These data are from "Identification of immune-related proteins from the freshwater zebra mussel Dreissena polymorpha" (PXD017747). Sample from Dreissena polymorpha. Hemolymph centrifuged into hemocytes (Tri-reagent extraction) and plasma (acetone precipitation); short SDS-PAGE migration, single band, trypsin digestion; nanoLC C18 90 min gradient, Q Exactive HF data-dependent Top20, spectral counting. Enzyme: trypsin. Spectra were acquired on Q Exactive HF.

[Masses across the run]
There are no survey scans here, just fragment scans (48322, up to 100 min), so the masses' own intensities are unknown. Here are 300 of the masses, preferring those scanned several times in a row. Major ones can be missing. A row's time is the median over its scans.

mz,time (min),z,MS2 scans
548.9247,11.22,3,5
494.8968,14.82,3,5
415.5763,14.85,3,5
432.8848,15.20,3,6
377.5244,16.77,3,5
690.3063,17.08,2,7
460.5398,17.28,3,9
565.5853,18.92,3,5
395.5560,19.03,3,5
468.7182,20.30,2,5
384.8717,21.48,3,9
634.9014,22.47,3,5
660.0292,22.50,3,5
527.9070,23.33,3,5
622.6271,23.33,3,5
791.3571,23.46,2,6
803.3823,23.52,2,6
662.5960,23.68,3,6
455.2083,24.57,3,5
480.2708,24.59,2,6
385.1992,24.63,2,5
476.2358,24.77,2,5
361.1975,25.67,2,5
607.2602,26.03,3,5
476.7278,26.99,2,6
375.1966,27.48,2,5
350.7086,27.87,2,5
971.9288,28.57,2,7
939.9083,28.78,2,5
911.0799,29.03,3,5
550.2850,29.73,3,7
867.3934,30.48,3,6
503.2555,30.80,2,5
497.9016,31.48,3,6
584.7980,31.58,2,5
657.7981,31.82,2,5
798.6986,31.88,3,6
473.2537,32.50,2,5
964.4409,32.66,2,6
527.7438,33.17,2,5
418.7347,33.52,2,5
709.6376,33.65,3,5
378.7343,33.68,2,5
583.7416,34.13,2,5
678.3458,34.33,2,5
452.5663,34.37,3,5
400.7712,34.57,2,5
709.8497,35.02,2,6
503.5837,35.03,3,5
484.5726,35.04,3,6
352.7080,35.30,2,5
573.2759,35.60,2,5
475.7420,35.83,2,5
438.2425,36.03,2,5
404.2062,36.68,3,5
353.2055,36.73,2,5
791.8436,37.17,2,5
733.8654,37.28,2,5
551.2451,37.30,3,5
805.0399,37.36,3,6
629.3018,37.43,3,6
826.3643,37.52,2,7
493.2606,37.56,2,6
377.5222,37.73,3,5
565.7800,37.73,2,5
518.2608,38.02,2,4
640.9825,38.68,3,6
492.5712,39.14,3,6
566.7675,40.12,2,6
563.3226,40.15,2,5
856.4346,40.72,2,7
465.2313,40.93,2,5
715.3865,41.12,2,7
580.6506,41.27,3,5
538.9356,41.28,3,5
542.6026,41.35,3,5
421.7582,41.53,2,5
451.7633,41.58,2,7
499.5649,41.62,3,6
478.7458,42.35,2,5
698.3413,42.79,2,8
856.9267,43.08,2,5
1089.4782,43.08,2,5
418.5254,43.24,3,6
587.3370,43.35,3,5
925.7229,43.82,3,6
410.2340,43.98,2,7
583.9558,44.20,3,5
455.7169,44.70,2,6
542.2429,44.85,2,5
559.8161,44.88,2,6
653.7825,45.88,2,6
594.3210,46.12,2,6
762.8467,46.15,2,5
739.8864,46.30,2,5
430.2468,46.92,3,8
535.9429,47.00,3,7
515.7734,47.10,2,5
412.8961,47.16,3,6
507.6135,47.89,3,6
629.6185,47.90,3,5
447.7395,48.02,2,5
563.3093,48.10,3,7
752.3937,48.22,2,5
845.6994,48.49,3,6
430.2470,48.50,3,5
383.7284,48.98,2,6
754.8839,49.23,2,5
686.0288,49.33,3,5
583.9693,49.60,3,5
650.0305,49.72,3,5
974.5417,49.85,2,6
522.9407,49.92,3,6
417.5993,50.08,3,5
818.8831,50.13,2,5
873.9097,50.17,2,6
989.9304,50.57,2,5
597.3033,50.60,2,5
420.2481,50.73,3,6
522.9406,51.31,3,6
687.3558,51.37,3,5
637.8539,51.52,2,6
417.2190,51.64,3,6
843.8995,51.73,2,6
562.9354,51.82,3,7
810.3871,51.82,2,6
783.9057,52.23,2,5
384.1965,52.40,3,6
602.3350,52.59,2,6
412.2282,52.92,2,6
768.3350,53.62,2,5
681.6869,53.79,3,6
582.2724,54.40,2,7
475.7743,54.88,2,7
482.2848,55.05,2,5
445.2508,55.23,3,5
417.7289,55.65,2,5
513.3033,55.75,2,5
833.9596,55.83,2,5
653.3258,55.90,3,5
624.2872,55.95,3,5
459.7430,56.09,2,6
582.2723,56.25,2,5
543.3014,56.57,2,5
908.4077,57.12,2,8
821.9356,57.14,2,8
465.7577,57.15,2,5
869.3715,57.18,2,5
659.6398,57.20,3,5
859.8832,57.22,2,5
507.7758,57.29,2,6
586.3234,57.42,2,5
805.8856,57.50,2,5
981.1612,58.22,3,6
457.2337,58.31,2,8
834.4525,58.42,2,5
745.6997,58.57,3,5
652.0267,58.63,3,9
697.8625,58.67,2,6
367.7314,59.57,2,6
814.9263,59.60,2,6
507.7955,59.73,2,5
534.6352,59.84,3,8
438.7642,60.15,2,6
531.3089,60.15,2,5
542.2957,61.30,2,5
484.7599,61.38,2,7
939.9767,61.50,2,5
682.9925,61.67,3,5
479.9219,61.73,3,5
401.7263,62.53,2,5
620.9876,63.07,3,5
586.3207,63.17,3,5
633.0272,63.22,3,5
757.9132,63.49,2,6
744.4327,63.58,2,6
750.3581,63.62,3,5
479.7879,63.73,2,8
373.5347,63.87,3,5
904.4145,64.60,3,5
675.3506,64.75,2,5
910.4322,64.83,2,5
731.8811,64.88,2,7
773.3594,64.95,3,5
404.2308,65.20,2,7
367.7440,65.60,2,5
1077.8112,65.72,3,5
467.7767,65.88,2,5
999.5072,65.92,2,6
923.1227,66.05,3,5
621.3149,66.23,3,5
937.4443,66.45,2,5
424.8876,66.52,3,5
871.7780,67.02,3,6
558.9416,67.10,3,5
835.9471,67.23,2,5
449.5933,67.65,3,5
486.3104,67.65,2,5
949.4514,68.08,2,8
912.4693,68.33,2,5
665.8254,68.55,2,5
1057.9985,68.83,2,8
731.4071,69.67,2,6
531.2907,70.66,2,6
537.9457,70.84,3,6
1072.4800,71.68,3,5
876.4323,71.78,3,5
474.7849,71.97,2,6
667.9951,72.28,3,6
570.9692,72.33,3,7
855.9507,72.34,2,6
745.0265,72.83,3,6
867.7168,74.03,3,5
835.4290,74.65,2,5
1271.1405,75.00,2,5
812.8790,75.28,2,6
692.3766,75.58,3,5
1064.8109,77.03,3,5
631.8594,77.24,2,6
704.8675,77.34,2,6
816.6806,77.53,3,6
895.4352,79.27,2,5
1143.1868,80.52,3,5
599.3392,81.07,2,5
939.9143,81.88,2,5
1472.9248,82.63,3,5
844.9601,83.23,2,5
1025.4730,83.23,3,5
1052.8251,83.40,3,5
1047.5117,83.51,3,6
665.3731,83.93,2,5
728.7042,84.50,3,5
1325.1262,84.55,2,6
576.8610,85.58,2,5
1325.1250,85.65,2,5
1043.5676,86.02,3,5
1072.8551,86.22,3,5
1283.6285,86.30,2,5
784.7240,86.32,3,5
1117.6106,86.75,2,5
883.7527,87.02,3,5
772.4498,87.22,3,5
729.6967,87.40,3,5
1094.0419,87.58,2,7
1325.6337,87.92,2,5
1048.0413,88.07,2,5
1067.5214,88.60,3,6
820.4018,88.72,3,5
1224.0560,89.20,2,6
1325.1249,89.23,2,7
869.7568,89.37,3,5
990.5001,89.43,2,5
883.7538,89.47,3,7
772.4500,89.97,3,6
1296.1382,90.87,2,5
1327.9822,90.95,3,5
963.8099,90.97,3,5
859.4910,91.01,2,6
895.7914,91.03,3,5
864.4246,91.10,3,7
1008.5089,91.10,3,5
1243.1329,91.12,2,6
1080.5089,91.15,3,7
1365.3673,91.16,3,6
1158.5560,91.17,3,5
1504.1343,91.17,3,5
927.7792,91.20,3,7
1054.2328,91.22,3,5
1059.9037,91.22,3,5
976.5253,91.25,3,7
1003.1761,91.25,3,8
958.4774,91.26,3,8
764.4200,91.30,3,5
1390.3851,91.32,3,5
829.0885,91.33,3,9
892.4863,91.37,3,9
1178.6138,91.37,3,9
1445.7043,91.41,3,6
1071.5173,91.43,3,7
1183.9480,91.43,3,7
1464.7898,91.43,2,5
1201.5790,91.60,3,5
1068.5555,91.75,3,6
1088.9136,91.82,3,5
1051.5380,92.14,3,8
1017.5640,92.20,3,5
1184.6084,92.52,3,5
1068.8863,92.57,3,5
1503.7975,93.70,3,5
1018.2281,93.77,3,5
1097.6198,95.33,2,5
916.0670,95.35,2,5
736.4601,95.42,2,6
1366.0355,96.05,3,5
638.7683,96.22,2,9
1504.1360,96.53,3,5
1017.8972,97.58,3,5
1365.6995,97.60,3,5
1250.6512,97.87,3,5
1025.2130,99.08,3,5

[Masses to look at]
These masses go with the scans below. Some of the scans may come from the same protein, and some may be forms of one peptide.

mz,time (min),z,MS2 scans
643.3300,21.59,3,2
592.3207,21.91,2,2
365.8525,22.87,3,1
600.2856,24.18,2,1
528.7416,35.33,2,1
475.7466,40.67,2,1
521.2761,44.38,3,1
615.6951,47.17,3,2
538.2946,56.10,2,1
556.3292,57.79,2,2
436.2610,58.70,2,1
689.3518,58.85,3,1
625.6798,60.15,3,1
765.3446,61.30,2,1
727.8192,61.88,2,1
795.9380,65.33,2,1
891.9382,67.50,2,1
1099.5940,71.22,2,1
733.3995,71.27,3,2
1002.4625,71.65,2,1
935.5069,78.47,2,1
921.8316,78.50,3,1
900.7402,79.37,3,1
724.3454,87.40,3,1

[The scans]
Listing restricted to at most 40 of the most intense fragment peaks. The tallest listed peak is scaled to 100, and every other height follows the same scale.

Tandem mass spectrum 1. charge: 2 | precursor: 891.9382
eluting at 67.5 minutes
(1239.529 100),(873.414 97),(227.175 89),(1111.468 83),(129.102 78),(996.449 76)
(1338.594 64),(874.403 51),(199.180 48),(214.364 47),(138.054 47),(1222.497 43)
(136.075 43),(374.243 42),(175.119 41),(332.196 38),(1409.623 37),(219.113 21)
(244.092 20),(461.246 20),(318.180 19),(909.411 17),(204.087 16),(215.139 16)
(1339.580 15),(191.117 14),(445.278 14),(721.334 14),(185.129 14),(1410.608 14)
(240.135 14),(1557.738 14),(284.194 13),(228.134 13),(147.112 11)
Top candidate: LLFAVQDSSTMETANR - 0.99
Source protein: Cadherin domain-containing protein (DPMN_035204, A0A9D4MA46)
Interpreted peaks: y1 = 175.119, internal FA-CO = 191.117, a2 = 199.180, internal FA = 219.113, b2 = 227.175, internal VQ = 228.134, internal QD = 244.092, internal FAV = 318.180, internal LFA = 332.196, b3 = 374.243, b4 = 445.278, y4 = 461.246, y6 = 721.334, y8 = 909.411, y9 = 996.449, y10 = 1111.468, y11-NH3 = 1222.497, y11 = 1239.529, y12 = 1338.594, y13 = 1409.623

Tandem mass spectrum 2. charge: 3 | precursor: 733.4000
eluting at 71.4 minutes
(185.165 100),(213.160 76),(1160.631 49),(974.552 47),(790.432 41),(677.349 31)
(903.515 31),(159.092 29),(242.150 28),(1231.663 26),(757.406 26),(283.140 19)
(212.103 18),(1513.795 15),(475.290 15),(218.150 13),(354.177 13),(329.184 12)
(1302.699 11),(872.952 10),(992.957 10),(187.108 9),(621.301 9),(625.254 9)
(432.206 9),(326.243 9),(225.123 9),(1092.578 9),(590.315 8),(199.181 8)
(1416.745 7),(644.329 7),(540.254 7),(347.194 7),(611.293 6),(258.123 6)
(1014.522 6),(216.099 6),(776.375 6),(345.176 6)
Top candidate: VILQSGSPNAAWAILSDKEAK - 0.99
Source protein: Carboxylic ester hydrolase (DPMN_140270, A0A9D4G7A5)
Interpreted peaks: immonium W = 159.092, a2 = 185.165, internal PN = 212.103, b2 = 213.160, internal QS = 216.099, y2 = 218.150, internal LQ = 242.150, internal AW = 258.123, internal PNA = 283.140, b3 = 326.243, y3-H2O = 329.184, y3 = 347.194, internal PNAA = 354.177, y4 = 475.290, internal PNAAW = 540.254, y5 = 590.315, internal PNAAWA = 611.293, y6 = 677.349, y14(2+) = 757.406, y7 = 790.432, y17(2+) = 872.952, y8 = 903.515, y9 = 974.552, y10 = 1160.631, y11 = 1231.663, y12 = 1302.699, y13 = 1416.745, y14 = 1513.795

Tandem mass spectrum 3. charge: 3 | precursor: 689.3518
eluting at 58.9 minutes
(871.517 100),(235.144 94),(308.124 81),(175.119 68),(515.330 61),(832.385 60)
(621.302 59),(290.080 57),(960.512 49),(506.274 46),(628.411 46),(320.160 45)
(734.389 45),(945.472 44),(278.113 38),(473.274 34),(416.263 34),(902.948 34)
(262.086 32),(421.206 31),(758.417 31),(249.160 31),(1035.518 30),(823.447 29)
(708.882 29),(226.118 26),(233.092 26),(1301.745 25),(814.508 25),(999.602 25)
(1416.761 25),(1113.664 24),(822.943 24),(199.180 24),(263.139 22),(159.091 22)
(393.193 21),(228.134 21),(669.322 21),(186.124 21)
Top candidate: VYC[+57.0215]NLDSTNKGWIVIQR - 0.99
Source protein: a variant or close relative of Fibrinogen C-terminal domain-containing protein (DPMN_184954, A0A9D4I8B6)
Interpreted peaks: immonium W = 159.091, y1 = 175.119, a2 = 235.144, b2 = 263.139, y3 = 416.263, y4 = 515.330, y5 = 628.411, y12(2+) = 708.882, y7 = 871.517, y8 = 999.602, y9 = 1113.664, y11 = 1301.745, y12 = 1416.761
Probably mixed in: GKPAQC[+57.0215]ENDGFQIDIMSR, charge 3, m/z 689.32; its peaks: b2 = 186.124, y3 = 393.193, y4 = 506.274, y5 = 621.302, y6 = 734.389

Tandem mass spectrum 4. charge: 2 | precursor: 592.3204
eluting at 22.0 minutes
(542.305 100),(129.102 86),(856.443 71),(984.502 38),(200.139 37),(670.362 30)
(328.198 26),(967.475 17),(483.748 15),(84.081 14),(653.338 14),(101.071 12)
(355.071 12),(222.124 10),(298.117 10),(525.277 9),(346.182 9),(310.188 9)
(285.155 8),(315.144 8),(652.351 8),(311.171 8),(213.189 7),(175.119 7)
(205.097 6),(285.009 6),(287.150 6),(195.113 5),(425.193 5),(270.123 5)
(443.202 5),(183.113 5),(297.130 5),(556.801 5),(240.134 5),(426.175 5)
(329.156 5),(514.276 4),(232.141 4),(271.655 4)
Top candidate: AKQWQPVNGR - 0.75
Interpreted peaks: immonium K-NH3 = 84.081, immonium Q = 101.071, y1 = 175.119, b2-NH3 = 183.113, b2 = 200.139, y2 = 232.141, y5(2+) = 271.655, internal QW-CO = 287.150, b3-H2O = 310.188, b3-NH3 = 311.171, internal QW = 315.144, b3 = 328.198, y3-NH3 = 329.156, y3 = 346.182, internal QWQ = 443.202, b4 = 514.276, y5-NH3 = 525.277, y5 = 542.305, y9(2+) = 556.801, y6-NH3 = 653.338, y6 = 670.362, y7 = 856.443, y8-NH3 = 967.475, y8 = 984.502

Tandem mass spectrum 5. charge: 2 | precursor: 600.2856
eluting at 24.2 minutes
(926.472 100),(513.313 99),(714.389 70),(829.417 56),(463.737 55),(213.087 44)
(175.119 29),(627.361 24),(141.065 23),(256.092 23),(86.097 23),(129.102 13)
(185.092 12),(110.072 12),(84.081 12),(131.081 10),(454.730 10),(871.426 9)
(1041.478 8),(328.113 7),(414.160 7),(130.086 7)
Top candidate: ASDPDSNPQLR - 0.99
Source protein: Cadherin domain-containing protein (DPMN_035204, A0A9D4MA46)
Interpreted peaks: immonium L/I = 86.097, a2 = 131.081, b2-H2O = 141.065, y1 = 175.119, internal DP-CO = 185.092, internal DP = 213.087, b3-H2O = 256.092, internal DPD = 328.113, internal PDSN = 414.160, y8-H2O(2+) = 454.730, y8(2+) = 463.737, y4 = 513.313, y5 = 627.361, y6 = 714.389, y7 = 829.417, y8 = 926.472

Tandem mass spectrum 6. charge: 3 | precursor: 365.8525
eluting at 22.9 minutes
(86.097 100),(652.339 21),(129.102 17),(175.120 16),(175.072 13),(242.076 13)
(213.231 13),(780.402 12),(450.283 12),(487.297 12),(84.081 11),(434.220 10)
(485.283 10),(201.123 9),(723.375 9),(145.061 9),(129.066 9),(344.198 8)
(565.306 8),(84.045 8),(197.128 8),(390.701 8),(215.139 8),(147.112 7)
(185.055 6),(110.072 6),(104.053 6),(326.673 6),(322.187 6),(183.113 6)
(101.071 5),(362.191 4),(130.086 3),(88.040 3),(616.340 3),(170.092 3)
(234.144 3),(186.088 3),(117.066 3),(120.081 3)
Top candidate: IDSGASDKFR - 0.99
Source protein: Cadherin domain-containing protein (DPMN_035204, A0A9D4MA46)
Interpreted peaks: immonium K-NH3 = 84.081, immonium L/I = 86.097, immonium D = 88.040, internal GA-CO = 101.071, internal SG-CO = 117.066, immonium F = 120.081, internal GA = 129.066, internal SG = 145.061, y1 = 175.120, a2 = 201.123, y2 = 322.187, y5(2+) = 326.673, y6(2+) = 362.191, y7(2+) = 390.701, y8(2+) = 434.220, y3 = 450.283, y4 = 565.306, y5 = 652.339, y6 = 723.375, y7 = 780.402

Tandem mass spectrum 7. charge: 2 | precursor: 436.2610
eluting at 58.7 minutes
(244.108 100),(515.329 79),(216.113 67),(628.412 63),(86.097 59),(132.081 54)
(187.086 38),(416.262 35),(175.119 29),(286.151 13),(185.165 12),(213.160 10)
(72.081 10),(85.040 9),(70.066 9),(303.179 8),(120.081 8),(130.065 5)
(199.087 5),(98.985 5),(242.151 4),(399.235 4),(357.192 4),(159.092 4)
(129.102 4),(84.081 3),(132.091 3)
Relative to scan 3, this peptide measures about 1194.53 Da lighter. Shared peaks include scan 3's y1, y3, y4 and y5.
Top candidate: GWIVIQR - 0.95
Source protein: Fibrinogen C-terminal domain-containing protein (DPMN_184954, A0A9D4I8B6)
Interpreted peaks: immonium V = 72.081, immonium L/I = 86.097, immonium W = 159.092, y1 = 175.119, internal IV-CO = 185.165, internal IV = 213.160, a2 = 216.113, internal IQ = 242.151, b2 = 244.108, y2-NH3 = 286.151, y2 = 303.179, b3 = 357.192, y3-NH3 = 399.235, y3 = 416.262, y4 = 515.329, y5 = 628.412

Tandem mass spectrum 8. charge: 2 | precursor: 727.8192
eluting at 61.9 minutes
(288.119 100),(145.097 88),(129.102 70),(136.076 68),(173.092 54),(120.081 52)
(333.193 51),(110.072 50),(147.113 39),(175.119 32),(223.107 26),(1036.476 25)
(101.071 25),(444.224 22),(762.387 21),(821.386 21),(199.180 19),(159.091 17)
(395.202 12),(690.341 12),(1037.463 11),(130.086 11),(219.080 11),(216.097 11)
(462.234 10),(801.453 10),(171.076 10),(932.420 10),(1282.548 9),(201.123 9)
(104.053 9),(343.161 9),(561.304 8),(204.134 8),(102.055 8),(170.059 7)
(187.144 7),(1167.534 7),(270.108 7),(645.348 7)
Top candidate: TADMSQMEVEWK - 0.99
Source protein: Carboxylic ester hydrolase (DPMN_140270, A0A9D4G7A5)
Interpreted peaks: immonium Q = 101.071, immonium E = 102.055, immonium M = 104.053, y1-H2O = 129.102, y1-NH3 = 130.086, a2 = 145.097, y1 = 147.113, immonium W = 159.091, b2 = 173.092, internal SQ = 216.097, internal MS = 219.080, b3-H2O = 270.108, b3 = 288.119, y2 = 333.193, y3-H2O = 444.224, y3 = 462.234, y4 = 561.304, y5 = 690.341, y6 = 821.386, y7-NH3 = 932.420, y8 = 1036.476, y10 = 1282.548

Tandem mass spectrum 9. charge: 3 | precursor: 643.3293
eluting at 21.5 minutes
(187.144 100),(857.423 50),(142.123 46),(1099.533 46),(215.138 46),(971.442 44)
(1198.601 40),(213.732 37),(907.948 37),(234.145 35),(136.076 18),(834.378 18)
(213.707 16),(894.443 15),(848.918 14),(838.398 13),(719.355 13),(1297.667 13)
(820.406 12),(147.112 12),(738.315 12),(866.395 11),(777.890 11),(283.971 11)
Top candidate: ITGSSGQVVKHDEEQVSK - 0.99
Source protein: a variant or close relative of Fibrinogen C-terminal domain-containing protein (DPMN_184954, A0A9D4I8B6)
Interpreted peaks: y1 = 147.112, a2 = 187.144, b2 = 215.138, y2 = 234.145, y6 = 719.355, y15-NH3(2+) = 820.406, y7 = 834.378, y16-NH3(2+) = 848.918, y16(2+) = 857.423, y17(2+) = 907.948, y8 = 971.442, y9 = 1099.533, y10 = 1198.601, y11 = 1297.667

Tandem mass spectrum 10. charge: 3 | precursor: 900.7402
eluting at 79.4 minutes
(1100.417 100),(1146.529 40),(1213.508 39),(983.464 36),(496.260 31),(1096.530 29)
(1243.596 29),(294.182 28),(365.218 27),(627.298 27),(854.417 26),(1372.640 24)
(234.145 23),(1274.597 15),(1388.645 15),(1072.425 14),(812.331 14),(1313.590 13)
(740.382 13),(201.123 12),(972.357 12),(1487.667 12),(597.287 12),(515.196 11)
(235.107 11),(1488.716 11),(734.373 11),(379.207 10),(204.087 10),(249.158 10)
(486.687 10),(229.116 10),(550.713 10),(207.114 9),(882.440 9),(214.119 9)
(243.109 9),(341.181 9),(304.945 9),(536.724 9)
Top candidate: IQHGSC[+57.0215]EC[+57.0215]GAIVNQYENLMMAFK - 0.99
Source protein: Fibrinogen C-terminal domain-containing protein (DPMN_184954, A0A9D4I8B6)
Interpreted peaks: internal VN = 214.119, internal NQ = 243.109, y2 = 294.182, y3 = 365.218, b3 = 379.207, b8(2+) = 486.687, y4 = 496.260, b9(2+) = 515.196, b10(2+) = 550.713, y5 = 627.298, y6 = 740.382, b7 = 812.331, y7 = 854.417, b8 = 972.357, y8 = 983.464, a10 = 1072.425, b10 = 1100.417, y9 = 1146.529, b11 = 1213.508, y10 = 1274.597, y11 = 1388.645

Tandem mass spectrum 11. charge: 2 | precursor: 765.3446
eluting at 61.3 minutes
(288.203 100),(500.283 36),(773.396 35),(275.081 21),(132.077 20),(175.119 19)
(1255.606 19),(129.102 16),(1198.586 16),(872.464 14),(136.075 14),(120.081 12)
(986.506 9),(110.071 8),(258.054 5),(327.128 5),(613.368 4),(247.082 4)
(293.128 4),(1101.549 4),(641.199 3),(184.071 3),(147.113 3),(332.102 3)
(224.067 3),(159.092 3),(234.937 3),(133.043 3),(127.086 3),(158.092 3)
Top candidate: NC[+57.0215]GPDNVC[+57.0215]IPDLR - 0.99
Source protein: Integrin alpha-2 domain-containing protein (DPMN_194591, A0A9D3Y583)
Interpreted peaks: immonium C(cam) = 133.043, y1-NH3 = 158.092, y1 = 175.119, b2-NH3 = 258.054, b2 = 275.081, y2 = 288.203, internal PDN = 327.128, b3 = 332.102, y4 = 500.283, y5 = 613.368, b6-NH3 = 641.199, y6 = 773.396, y7 = 872.464, y8 = 986.506, y10 = 1198.586, y11 = 1255.606

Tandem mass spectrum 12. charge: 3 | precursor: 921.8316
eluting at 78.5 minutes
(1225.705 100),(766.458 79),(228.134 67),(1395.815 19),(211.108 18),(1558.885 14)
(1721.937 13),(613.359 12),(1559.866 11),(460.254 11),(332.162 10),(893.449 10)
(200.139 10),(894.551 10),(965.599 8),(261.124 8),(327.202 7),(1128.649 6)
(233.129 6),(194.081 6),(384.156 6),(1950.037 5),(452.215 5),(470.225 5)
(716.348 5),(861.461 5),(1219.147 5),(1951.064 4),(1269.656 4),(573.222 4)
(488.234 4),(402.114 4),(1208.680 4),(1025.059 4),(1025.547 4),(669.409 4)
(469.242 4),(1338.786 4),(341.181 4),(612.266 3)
Top candidate: VQVGTTEVDIYYGIPYAKPPLGNLR - 0.99
Source protein: Carboxylic ester hydrolase (DPMN_140270, A0A9D4G7A5)
Interpreted peaks: a2 = 200.139, b2-NH3 = 211.108, b2 = 228.134, internal PY-CO = 233.129, internal PY = 261.124, b3 = 327.202, internal PYA = 332.162, internal YYG = 384.156, internal PYAK = 460.254, y11(2+) = 613.359, y6 = 669.409, y7 = 766.458, y15(2+) = 861.461, y8 = 894.551, y9 = 965.599, y18(2+) = 1025.059, y10 = 1128.649, y11-NH3 = 1208.680, y22(2+) = 1219.147, y11 = 1225.705, y12 = 1338.786, y13 = 1395.815, y14 = 1558.885, y15 = 1721.937, y17 = 1950.037

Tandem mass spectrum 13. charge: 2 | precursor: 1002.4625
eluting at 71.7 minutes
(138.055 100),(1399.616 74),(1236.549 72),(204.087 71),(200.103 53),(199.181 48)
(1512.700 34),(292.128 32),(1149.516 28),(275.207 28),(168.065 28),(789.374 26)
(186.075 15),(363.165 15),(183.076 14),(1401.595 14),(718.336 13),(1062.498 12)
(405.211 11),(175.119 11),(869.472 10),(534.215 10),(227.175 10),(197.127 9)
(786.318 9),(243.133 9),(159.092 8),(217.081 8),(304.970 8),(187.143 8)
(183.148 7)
Top candidate: AQYQLYSSC[+57.0215]IAALREDD at M+1 - 0.98
Source protein: Sorting nexin/Vps5-like C-terminal domain-containing protein (DPMN_098889, A0A9D4R6S2)
Interpreted peaks: b2-NH3 = 183.076, b2 = 200.103, internal QY = 292.128, b3 = 363.165, internal YQL = 405.211, y4 = 534.215, y6 = 718.336, y7 = 789.374, y9 = 1062.498, y10 = 1149.516, y11 = 1236.549, y12 = 1399.616, y13 = 1512.700

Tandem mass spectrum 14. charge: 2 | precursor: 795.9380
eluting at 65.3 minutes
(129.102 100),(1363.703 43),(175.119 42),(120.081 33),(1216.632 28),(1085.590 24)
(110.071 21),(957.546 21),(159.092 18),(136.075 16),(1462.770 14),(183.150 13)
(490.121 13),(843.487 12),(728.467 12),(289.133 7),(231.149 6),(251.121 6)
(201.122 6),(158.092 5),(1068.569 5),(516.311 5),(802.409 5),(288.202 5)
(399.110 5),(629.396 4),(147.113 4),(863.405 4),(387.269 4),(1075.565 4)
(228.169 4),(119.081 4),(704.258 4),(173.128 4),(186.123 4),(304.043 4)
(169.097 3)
Top candidate: KVFMQNDVIEVLR - 0.99
Source protein: a variant or close relative of Fibrinogen C-terminal domain-containing protein (DPMN_184954, A0A9D4I8B6)
Interpreted peaks: immonium F = 120.081, y1-NH3 = 158.092, y1 = 175.119, b2 = 228.169, y2 = 288.202, y3 = 387.269, y4 = 516.311, y5 = 629.396, y6 = 728.467, y7 = 843.487, b7 = 863.405, y8 = 957.546, y9-NH3 = 1068.569, b9 = 1075.565, y9 = 1085.590, y10 = 1216.632, y11 = 1363.703, y12 = 1462.770

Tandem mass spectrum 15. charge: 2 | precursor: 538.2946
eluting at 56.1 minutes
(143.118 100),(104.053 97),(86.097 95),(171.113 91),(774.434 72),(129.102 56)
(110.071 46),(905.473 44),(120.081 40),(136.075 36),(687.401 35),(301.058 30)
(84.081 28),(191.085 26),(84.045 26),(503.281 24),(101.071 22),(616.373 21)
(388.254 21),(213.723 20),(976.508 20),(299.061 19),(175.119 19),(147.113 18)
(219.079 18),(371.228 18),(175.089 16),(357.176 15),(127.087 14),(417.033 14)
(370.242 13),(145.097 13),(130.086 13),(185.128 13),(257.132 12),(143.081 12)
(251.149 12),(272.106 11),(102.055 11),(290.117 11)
Top candidate: VAMSALDQLK - 0.99
Source protein: Transaldolase (DPMN_053772, A0A9D4HP54)
Interpreted peaks: immonium Q-NH3 = 84.045, immonium K-NH3 = 84.081, immonium L/I = 86.097, immonium Q = 101.071, immonium M = 104.053, y1-H2O = 129.102, y1-NH3 = 130.086, a2 = 143.118, y1 = 147.113, b2 = 171.113, internal AL = 185.128, internal MS-CO = 191.085, internal MS = 219.079, internal AMS-H2O = 272.106, internal AMS = 290.117, internal LDQ = 357.176, y3-H2O = 370.242, y3-NH3 = 371.228, y3 = 388.254, y4 = 503.281, y6 = 687.401, y7 = 774.434, y8 = 905.473, y9 = 976.508

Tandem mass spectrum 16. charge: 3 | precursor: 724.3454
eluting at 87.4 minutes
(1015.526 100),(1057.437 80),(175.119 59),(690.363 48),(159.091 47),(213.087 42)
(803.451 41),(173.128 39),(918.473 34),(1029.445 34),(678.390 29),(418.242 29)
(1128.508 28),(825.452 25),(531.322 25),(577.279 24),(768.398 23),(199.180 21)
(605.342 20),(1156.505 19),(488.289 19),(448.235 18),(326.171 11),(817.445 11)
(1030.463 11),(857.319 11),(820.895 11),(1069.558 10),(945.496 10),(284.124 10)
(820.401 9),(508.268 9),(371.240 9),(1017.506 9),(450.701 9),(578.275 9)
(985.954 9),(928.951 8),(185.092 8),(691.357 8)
Top candidate: SLNC[+57.0215]GNFLEVPDIIEC[+57.0215]LR + a sodium ion in place of a proton (+21.982 Da) (site open) - 0.90
Source protein: Carboxylic ester hydrolase (DPMN_140270, A0A9D4G7A5)
Interpreted peaks: a2 = 173.128, y1 = 175.119, internal PD-CO = 185.092, internal PD = 213.087, internal PDI = 326.171, y3 = 448.235, y8(2+) = 508.268, y4 = 577.279, y5 = 690.363, y6 = 803.451, y13(2+) = 820.401, y7 = 918.473, y15(2+) = 928.951, y16(2+) = 985.954, y8 = 1015.526, a9 = 1029.445, b9 = 1057.437, a10 = 1128.508, b10 = 1156.505

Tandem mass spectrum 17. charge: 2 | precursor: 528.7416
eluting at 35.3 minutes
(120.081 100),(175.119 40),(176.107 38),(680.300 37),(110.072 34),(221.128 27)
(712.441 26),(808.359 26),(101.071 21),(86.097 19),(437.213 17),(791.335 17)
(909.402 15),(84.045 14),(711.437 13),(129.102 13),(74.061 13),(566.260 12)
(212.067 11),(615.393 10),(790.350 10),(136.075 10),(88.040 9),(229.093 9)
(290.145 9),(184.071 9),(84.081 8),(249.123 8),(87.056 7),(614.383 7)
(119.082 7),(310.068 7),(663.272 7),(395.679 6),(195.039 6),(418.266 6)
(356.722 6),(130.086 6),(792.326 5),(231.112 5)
Top candidate: FTQNEFDR - 0.99
Source protein: a variant or close relative of Carboxylic ester hydrolase (DPMN_140270, A0A9D4G7A5)
Interpreted peaks: immonium T = 74.061, immonium E-H2O = 84.045, immonium N = 87.056, immonium D = 88.040, immonium Q = 101.071, immonium F = 120.081, y1 = 175.119, a2 = 221.128, b2-H2O = 231.112, b2 = 249.123, y2 = 290.145, y6-H2O(2+) = 395.679, y3 = 437.213, y4 = 566.260, y5-NH3 = 663.272, y5 = 680.300, y6-H2O = 790.350, y6-NH3 = 791.335, y6 = 808.359, y7 = 909.402

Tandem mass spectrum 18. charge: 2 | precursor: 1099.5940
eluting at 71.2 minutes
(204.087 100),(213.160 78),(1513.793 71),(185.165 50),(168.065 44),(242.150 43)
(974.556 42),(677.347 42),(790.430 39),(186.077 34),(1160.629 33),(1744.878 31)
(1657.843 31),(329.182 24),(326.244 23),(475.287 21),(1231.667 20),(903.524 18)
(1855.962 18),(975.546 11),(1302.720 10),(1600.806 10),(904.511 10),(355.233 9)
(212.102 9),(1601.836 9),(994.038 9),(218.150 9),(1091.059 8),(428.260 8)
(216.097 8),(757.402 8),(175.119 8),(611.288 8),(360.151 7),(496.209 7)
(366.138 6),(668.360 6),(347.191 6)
Same neutral mass as scan 2, at another charge and at about the same time. Recurring here: that scan's y7, y8, y9, y10, y11, y12, y14 and y14(2+).
Top candidate: VILQSGSPNAAWAILSDKEAK - 0.99
Source protein: Carboxylic ester hydrolase (DPMN_140270, A0A9D4G7A5)
Interpreted peaks: a2 = 185.165, internal PN = 212.102, b2 = 213.160, internal QS = 216.097, y2 = 218.150, internal LQ = 242.150, b3 = 326.244, y3-H2O = 329.182, y3 = 347.191, internal ILQ = 355.233, internal QSGS = 360.151, y4 = 475.287, b7-NH3 = 668.360, y6 = 677.347, y14(2+) = 757.402, y7 = 790.430, y8 = 903.524, y9 = 974.556, y10 = 1160.629, y11 = 1231.667, y12 = 1302.720, y14 = 1513.793, y15 = 1600.806, y16 = 1657.843, y17 = 1744.878

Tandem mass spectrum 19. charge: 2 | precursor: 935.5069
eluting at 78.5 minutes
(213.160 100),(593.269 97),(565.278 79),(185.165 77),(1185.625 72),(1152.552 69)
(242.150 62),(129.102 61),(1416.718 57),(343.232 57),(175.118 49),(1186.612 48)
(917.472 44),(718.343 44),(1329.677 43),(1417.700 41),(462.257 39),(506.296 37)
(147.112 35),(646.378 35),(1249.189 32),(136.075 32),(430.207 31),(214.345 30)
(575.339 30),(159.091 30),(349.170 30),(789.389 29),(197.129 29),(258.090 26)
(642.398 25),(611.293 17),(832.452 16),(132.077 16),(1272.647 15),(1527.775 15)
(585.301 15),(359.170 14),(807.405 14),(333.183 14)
Against scan 18, the neutral mass is about 328.17 Da lighter. The peaks in common include that scan's b2. Shifted by that mass: that scan's y4 to 147.112 (y1 here), y6 to 349.170 (y3 here), y7 to 462.257 (y4 here), y8 to 575.339 (y5 here), y9 to 646.378 (y6 here).
Top candidate: VILQSGSPNAAWAILSDK - 0.99
Source protein: Carboxylic ester hydrolase (DPMN_140270, A0A9D4G7A5)
Interpreted peaks: y1-H2O = 129.102, y1 = 147.112, immonium W = 159.091, a2 = 185.165, b2 = 213.160, y3 = 349.170, y4 = 462.257, y5 = 575.339, internal PNAAWA = 611.293, y6 = 646.378, y7 = 832.452, y11 = 1185.625, y12 = 1272.647, y13 = 1329.677, y14 = 1416.718

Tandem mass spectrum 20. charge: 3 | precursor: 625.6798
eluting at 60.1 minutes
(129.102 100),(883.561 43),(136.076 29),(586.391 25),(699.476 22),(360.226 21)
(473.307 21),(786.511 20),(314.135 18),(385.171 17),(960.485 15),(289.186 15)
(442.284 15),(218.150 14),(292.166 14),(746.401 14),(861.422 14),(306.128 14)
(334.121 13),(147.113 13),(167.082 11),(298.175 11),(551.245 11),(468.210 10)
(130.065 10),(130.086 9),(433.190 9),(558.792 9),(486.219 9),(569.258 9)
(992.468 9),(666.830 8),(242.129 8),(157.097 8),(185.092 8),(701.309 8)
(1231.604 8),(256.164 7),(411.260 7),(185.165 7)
Top candidate: YKPTDATTNPSLILAAAK - 0.99
Source protein: Transaldolase (DPMN_053772, A0A9D4HP54)
Interpreted peaks: y1-H2O = 129.102, y1-NH3 = 130.086, immonium Y = 136.076, y1 = 147.113, internal PS-CO = 157.097, internal PS-H2O = 167.082, internal PS = 185.092, y2 = 218.150, internal LAA = 256.164, y3 = 289.186, b2 = 292.166, internal PSL = 298.175, internal PTD = 314.135, y4 = 360.226, internal PTDA = 385.171, internal PSLI = 411.260, y9(2+) = 442.284, y5 = 473.307, internal PTDAT = 486.219, y6 = 586.391, y7 = 699.476, y8 = 786.511, y9 = 883.561, b9 = 992.468

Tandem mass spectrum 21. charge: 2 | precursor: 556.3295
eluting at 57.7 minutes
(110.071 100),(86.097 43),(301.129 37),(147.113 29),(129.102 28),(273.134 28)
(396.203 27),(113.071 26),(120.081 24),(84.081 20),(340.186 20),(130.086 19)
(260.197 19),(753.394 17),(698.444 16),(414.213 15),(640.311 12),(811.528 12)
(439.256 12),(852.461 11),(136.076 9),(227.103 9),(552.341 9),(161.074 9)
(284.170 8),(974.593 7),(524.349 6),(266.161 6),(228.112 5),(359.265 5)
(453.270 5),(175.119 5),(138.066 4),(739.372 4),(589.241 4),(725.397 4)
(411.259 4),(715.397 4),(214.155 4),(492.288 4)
Top candidate: HYLPELVLK - 0.99
Source protein: a variant or close relative of Carboxylic ester hydrolase (DPMN_140270, A0A9D4G7A5)
Interpreted peaks: immonium K-NH3 = 84.081, immonium L/I = 86.097, immonium H = 110.071, y1-H2O = 129.102, y1-NH3 = 130.086, immonium Y = 136.076, y1 = 147.113, internal PE = 227.103, y2 = 260.197, a2 = 273.134, b2 = 301.129, internal LPE = 340.186, y3 = 359.265, b3-H2O = 396.203, b3 = 414.213, internal PELV = 439.256, internal LPEL = 453.270, internal PELVL = 552.341, b5 = 640.311, y6 = 698.444, a6 = 725.397, b6 = 753.394, y7 = 811.528, b7 = 852.461, y8 = 974.593

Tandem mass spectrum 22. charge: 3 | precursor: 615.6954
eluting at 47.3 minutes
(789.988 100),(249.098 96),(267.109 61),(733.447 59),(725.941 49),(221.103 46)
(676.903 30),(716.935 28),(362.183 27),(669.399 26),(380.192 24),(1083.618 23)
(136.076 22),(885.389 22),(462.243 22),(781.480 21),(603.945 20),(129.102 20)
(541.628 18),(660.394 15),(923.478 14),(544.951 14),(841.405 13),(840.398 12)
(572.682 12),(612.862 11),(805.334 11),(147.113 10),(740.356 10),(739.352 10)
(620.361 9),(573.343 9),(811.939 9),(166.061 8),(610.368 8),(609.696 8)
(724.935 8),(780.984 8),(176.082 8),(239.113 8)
Top candidate: EHLILRPELINRVDK - 0.90
Source protein: Carboxylic ester hydrolase (DPMN_140270, A0A9D4G7A5)
Interpreted peaks: y1-H2O = 129.102, y1 = 147.113, a2 = 239.113, b2-H2O = 249.098, b2 = 267.109, b3-H2O = 362.183, b3 = 380.192, y14(3+) = 572.682, p-H2O(3+) = 609.696, y10(2+) = 620.361, y11(2+) = 676.903, y12-NH3(2+) = 724.935, y12(2+) = 733.447, y13-H2O(2+) = 780.984, y13-NH3(2+) = 781.480, y13(2+) = 789.988, y9 = 1083.618

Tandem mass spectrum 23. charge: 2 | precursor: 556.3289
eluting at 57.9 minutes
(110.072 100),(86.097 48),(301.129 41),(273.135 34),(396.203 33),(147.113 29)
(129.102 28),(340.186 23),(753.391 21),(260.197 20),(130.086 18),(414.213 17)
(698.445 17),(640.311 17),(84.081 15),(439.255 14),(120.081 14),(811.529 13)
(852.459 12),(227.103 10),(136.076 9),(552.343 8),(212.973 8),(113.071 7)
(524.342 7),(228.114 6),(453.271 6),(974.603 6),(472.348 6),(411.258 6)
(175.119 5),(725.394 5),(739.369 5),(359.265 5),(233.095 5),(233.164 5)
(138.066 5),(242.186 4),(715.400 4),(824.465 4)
Same precursor as scan 21 and at about the same time. Shared peaks include that scan's b5, b6, b7, y1, y2, y3, y6 and y7.
Top candidate: HYLPELVLK - 0.99
Source protein: a variant or close relative of Carboxylic ester hydrolase (DPMN_140270, A0A9D4G7A5)
Interpreted peaks: immonium K-NH3 = 84.081, immonium L/I = 86.097, immonium H = 110.072, y1-H2O = 129.102, y1-NH3 = 130.086, immonium Y = 136.076, y1 = 147.113, internal PE = 227.103, y2-H2O = 242.186, y2 = 260.197, a2 = 273.135, b2 = 301.129, internal LPE = 340.186, y3 = 359.265, b3-H2O = 396.203, b3 = 414.213, internal PELV = 439.255, internal LPEL = 453.271, y4 = 472.348, internal PELVL = 552.343, b5 = 640.311, y6 = 698.445, a6 = 725.394, b6 = 753.391, y7 = 811.529, a7 = 824.465, b7 = 852.459

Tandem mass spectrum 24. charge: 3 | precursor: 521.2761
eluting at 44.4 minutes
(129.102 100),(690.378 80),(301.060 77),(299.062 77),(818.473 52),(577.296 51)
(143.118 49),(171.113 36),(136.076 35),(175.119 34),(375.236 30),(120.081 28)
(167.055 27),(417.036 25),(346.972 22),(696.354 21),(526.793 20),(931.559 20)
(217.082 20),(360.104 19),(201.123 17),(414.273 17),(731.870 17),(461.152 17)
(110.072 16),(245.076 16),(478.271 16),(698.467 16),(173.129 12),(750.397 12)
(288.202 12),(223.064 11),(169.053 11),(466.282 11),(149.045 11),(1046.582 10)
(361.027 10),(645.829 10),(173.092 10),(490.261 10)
Top candidate: VATDEDLKLSDTVR - 0.99
Source protein: Sorting nexin/Vps5-like C-terminal domain-containing protein (DPMN_098889, A0A9D4R6S2)
Interpreted peaks: a2 = 143.118, b2 = 171.113, y1 = 175.119, internal DED = 360.104, y3 = 375.236, internal TDED = 461.152, y8(2+) = 466.282, y4 = 490.261, y5 = 577.296, y11(2+) = 645.829, y6 = 690.378, y12(2+) = 696.354, y13(2+) = 731.870, y7 = 818.473, y8 = 931.559, y9 = 1046.582

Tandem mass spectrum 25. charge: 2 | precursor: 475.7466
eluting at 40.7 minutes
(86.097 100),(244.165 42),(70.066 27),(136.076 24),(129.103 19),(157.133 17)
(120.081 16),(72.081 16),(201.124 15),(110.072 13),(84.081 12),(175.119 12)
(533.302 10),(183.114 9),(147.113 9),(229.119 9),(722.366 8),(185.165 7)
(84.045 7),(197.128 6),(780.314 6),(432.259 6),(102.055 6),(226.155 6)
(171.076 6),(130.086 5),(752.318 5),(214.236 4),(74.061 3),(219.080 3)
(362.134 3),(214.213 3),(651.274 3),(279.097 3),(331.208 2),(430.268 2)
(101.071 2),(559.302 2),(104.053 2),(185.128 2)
Top candidate: LDYESVPK - 0.99
Source protein: Cadherin domain-containing protein (DPMN_035204, A0A9D4MA46)
Interpreted peaks: immonium P = 70.066, immonium V = 72.081, immonium E-H2O = 84.045, immonium K-NH3 = 84.081, immonium L/I = 86.097, immonium E = 102.055, y1-H2O = 129.103, y1-NH3 = 130.086, immonium Y = 136.076, y1 = 147.113, internal VP = 197.128, a2 = 201.124, y2-H2O = 226.155, b2 = 229.119, y2 = 244.165, internal DY = 279.097, y4 = 430.268, y5 = 559.302, y6 = 722.366

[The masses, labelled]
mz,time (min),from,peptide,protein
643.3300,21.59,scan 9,ITGSSGQVVKHDEEQVSK,a variant or close relative of Fibrinogen C-terminal domain-containing protein (A0A9D4I8B6)
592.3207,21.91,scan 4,AKQWQPVNGR (uncertain),-
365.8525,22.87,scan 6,IDSGASDKFR,Cadherin domain-containing protein (A0A9D4MA46)
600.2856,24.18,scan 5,ASDPDSNPQLR,Cadherin domain-containing protein (A0A9D4MA46)
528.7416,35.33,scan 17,FTQNEFDR,a variant or close relative of Carboxylic ester hydrolase (A0A9D4G7A5)
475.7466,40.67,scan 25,LDYESVPK,Cadherin domain-containing protein (A0A9D4MA46)
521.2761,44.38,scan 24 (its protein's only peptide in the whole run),VATDEDLKLSDTVR,Sorting nexin/Vps5-like C-terminal domain-containing protein (A0A9D4R6S2) (rests on one peptide)
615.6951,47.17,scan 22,EHLILRPELINRVDK,Carboxylic ester hydrolase (A0A9D4G7A5)
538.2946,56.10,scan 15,VAMSALDQLK,Transaldolase (A0A9D4HP54)
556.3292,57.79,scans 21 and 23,HYLPELVLK,a variant or close relative of Carboxylic ester hydrolase (A0A9D4G7A5)
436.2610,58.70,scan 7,GWIVIQR,Fibrinogen C-terminal domain-containing protein (A0A9D4I8B6)
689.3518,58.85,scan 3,VYC[+57.0215]NLDSTNKGWIVIQR,a variant or close relative of Fibrinogen C-terminal domain-containing protein (A0A9D4I8B6)
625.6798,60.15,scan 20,YKPTDATTNPSLILAAAK,Transaldolase (A0A9D4HP54)
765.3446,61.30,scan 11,NC[+57.0215]GPDNVC[+57.0215]IPDLR,Integrin alpha-2 domain-containing protein (A0A9D3Y583)
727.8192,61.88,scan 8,TADMSQMEVEWK,Carboxylic ester hydrolase (A0A9D4G7A5)
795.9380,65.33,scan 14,KVFMQNDVIEVLR,a variant or close relative of Fibrinogen C-terminal domain-containing protein (A0A9D4I8B6)
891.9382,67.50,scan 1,LLFAVQDSSTMETANR,Cadherin domain-containing protein (A0A9D4MA46)
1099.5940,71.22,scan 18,VILQSGSPNAAWAILSDKEAK,Carboxylic ester hydrolase (A0A9D4G7A5)
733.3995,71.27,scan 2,VILQSGSPNAAWAILSDKEAK,Carboxylic ester hydrolase (A0A9D4G7A5)
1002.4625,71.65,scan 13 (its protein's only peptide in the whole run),AQYQLYSSC[+57.0215]IAALREDD at M+1,Sorting nexin/Vps5-like C-terminal domain-containing protein (A0A9D4R6S2) (rests on one peptide)
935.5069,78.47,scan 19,VILQSGSPNAAWAILSDK,Carboxylic ester hydrolase (A0A9D4G7A5)
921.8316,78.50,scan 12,VQVGTTEVDIYYGIPYAKPPLGNLR,Carboxylic ester hydrolase (A0A9D4G7A5)
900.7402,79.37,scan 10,IQHGSC[+57.0215]EC[+57.0215]GAIVNQYENLMMAFK,Fibrinogen C-terminal domain-containing protein (A0A9D4I8B6)
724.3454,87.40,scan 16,"SLNC[+57.0215]GNFLEVPDIIEC[+57.0215]LR and a sodium ion in place of a proton (+21.982 Da), position not fixed by the fragments",Carboxylic ester hydrolase (A0A9D4G7A5)

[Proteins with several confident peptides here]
- Scans 1, 5, 6 and 25: 4 peptides of Cadherin domain-containing protein (DPMN_035204, A0A9D4MA46). These scans cover residues 111-126, 169-179, 750-759 and 775-782 of its 1922 residues.
- Scans 2, 8, 12, 16, 17, 18, 19, 21, 22 and 23: 8 peptides of Carboxylic ester hydrolase (DPMN_140270, A0A9D4G7A5) or of its close relatives.
- Scans 3, 7, 9, 10 and 14: 5 peptides of Fibrinogen C-terminal domain-containing protein (DPMN_184954, A0A9D4I8B6) or of its close relatives.
- Scans 13 and 24: 2 peptides of Sorting nexin/Vps5-like C-terminal domain-containing protein (DPMN_098889, A0A9D4R6S2). These scans cover residues 112-125 and 218-234 of its 234 residues.
- Scans 15 and 20: 2 peptides of Transaldolase (DPMN_053772, A0A9D4HP54). These scans cover residues 9-18 and 36-53 of its 329 residues.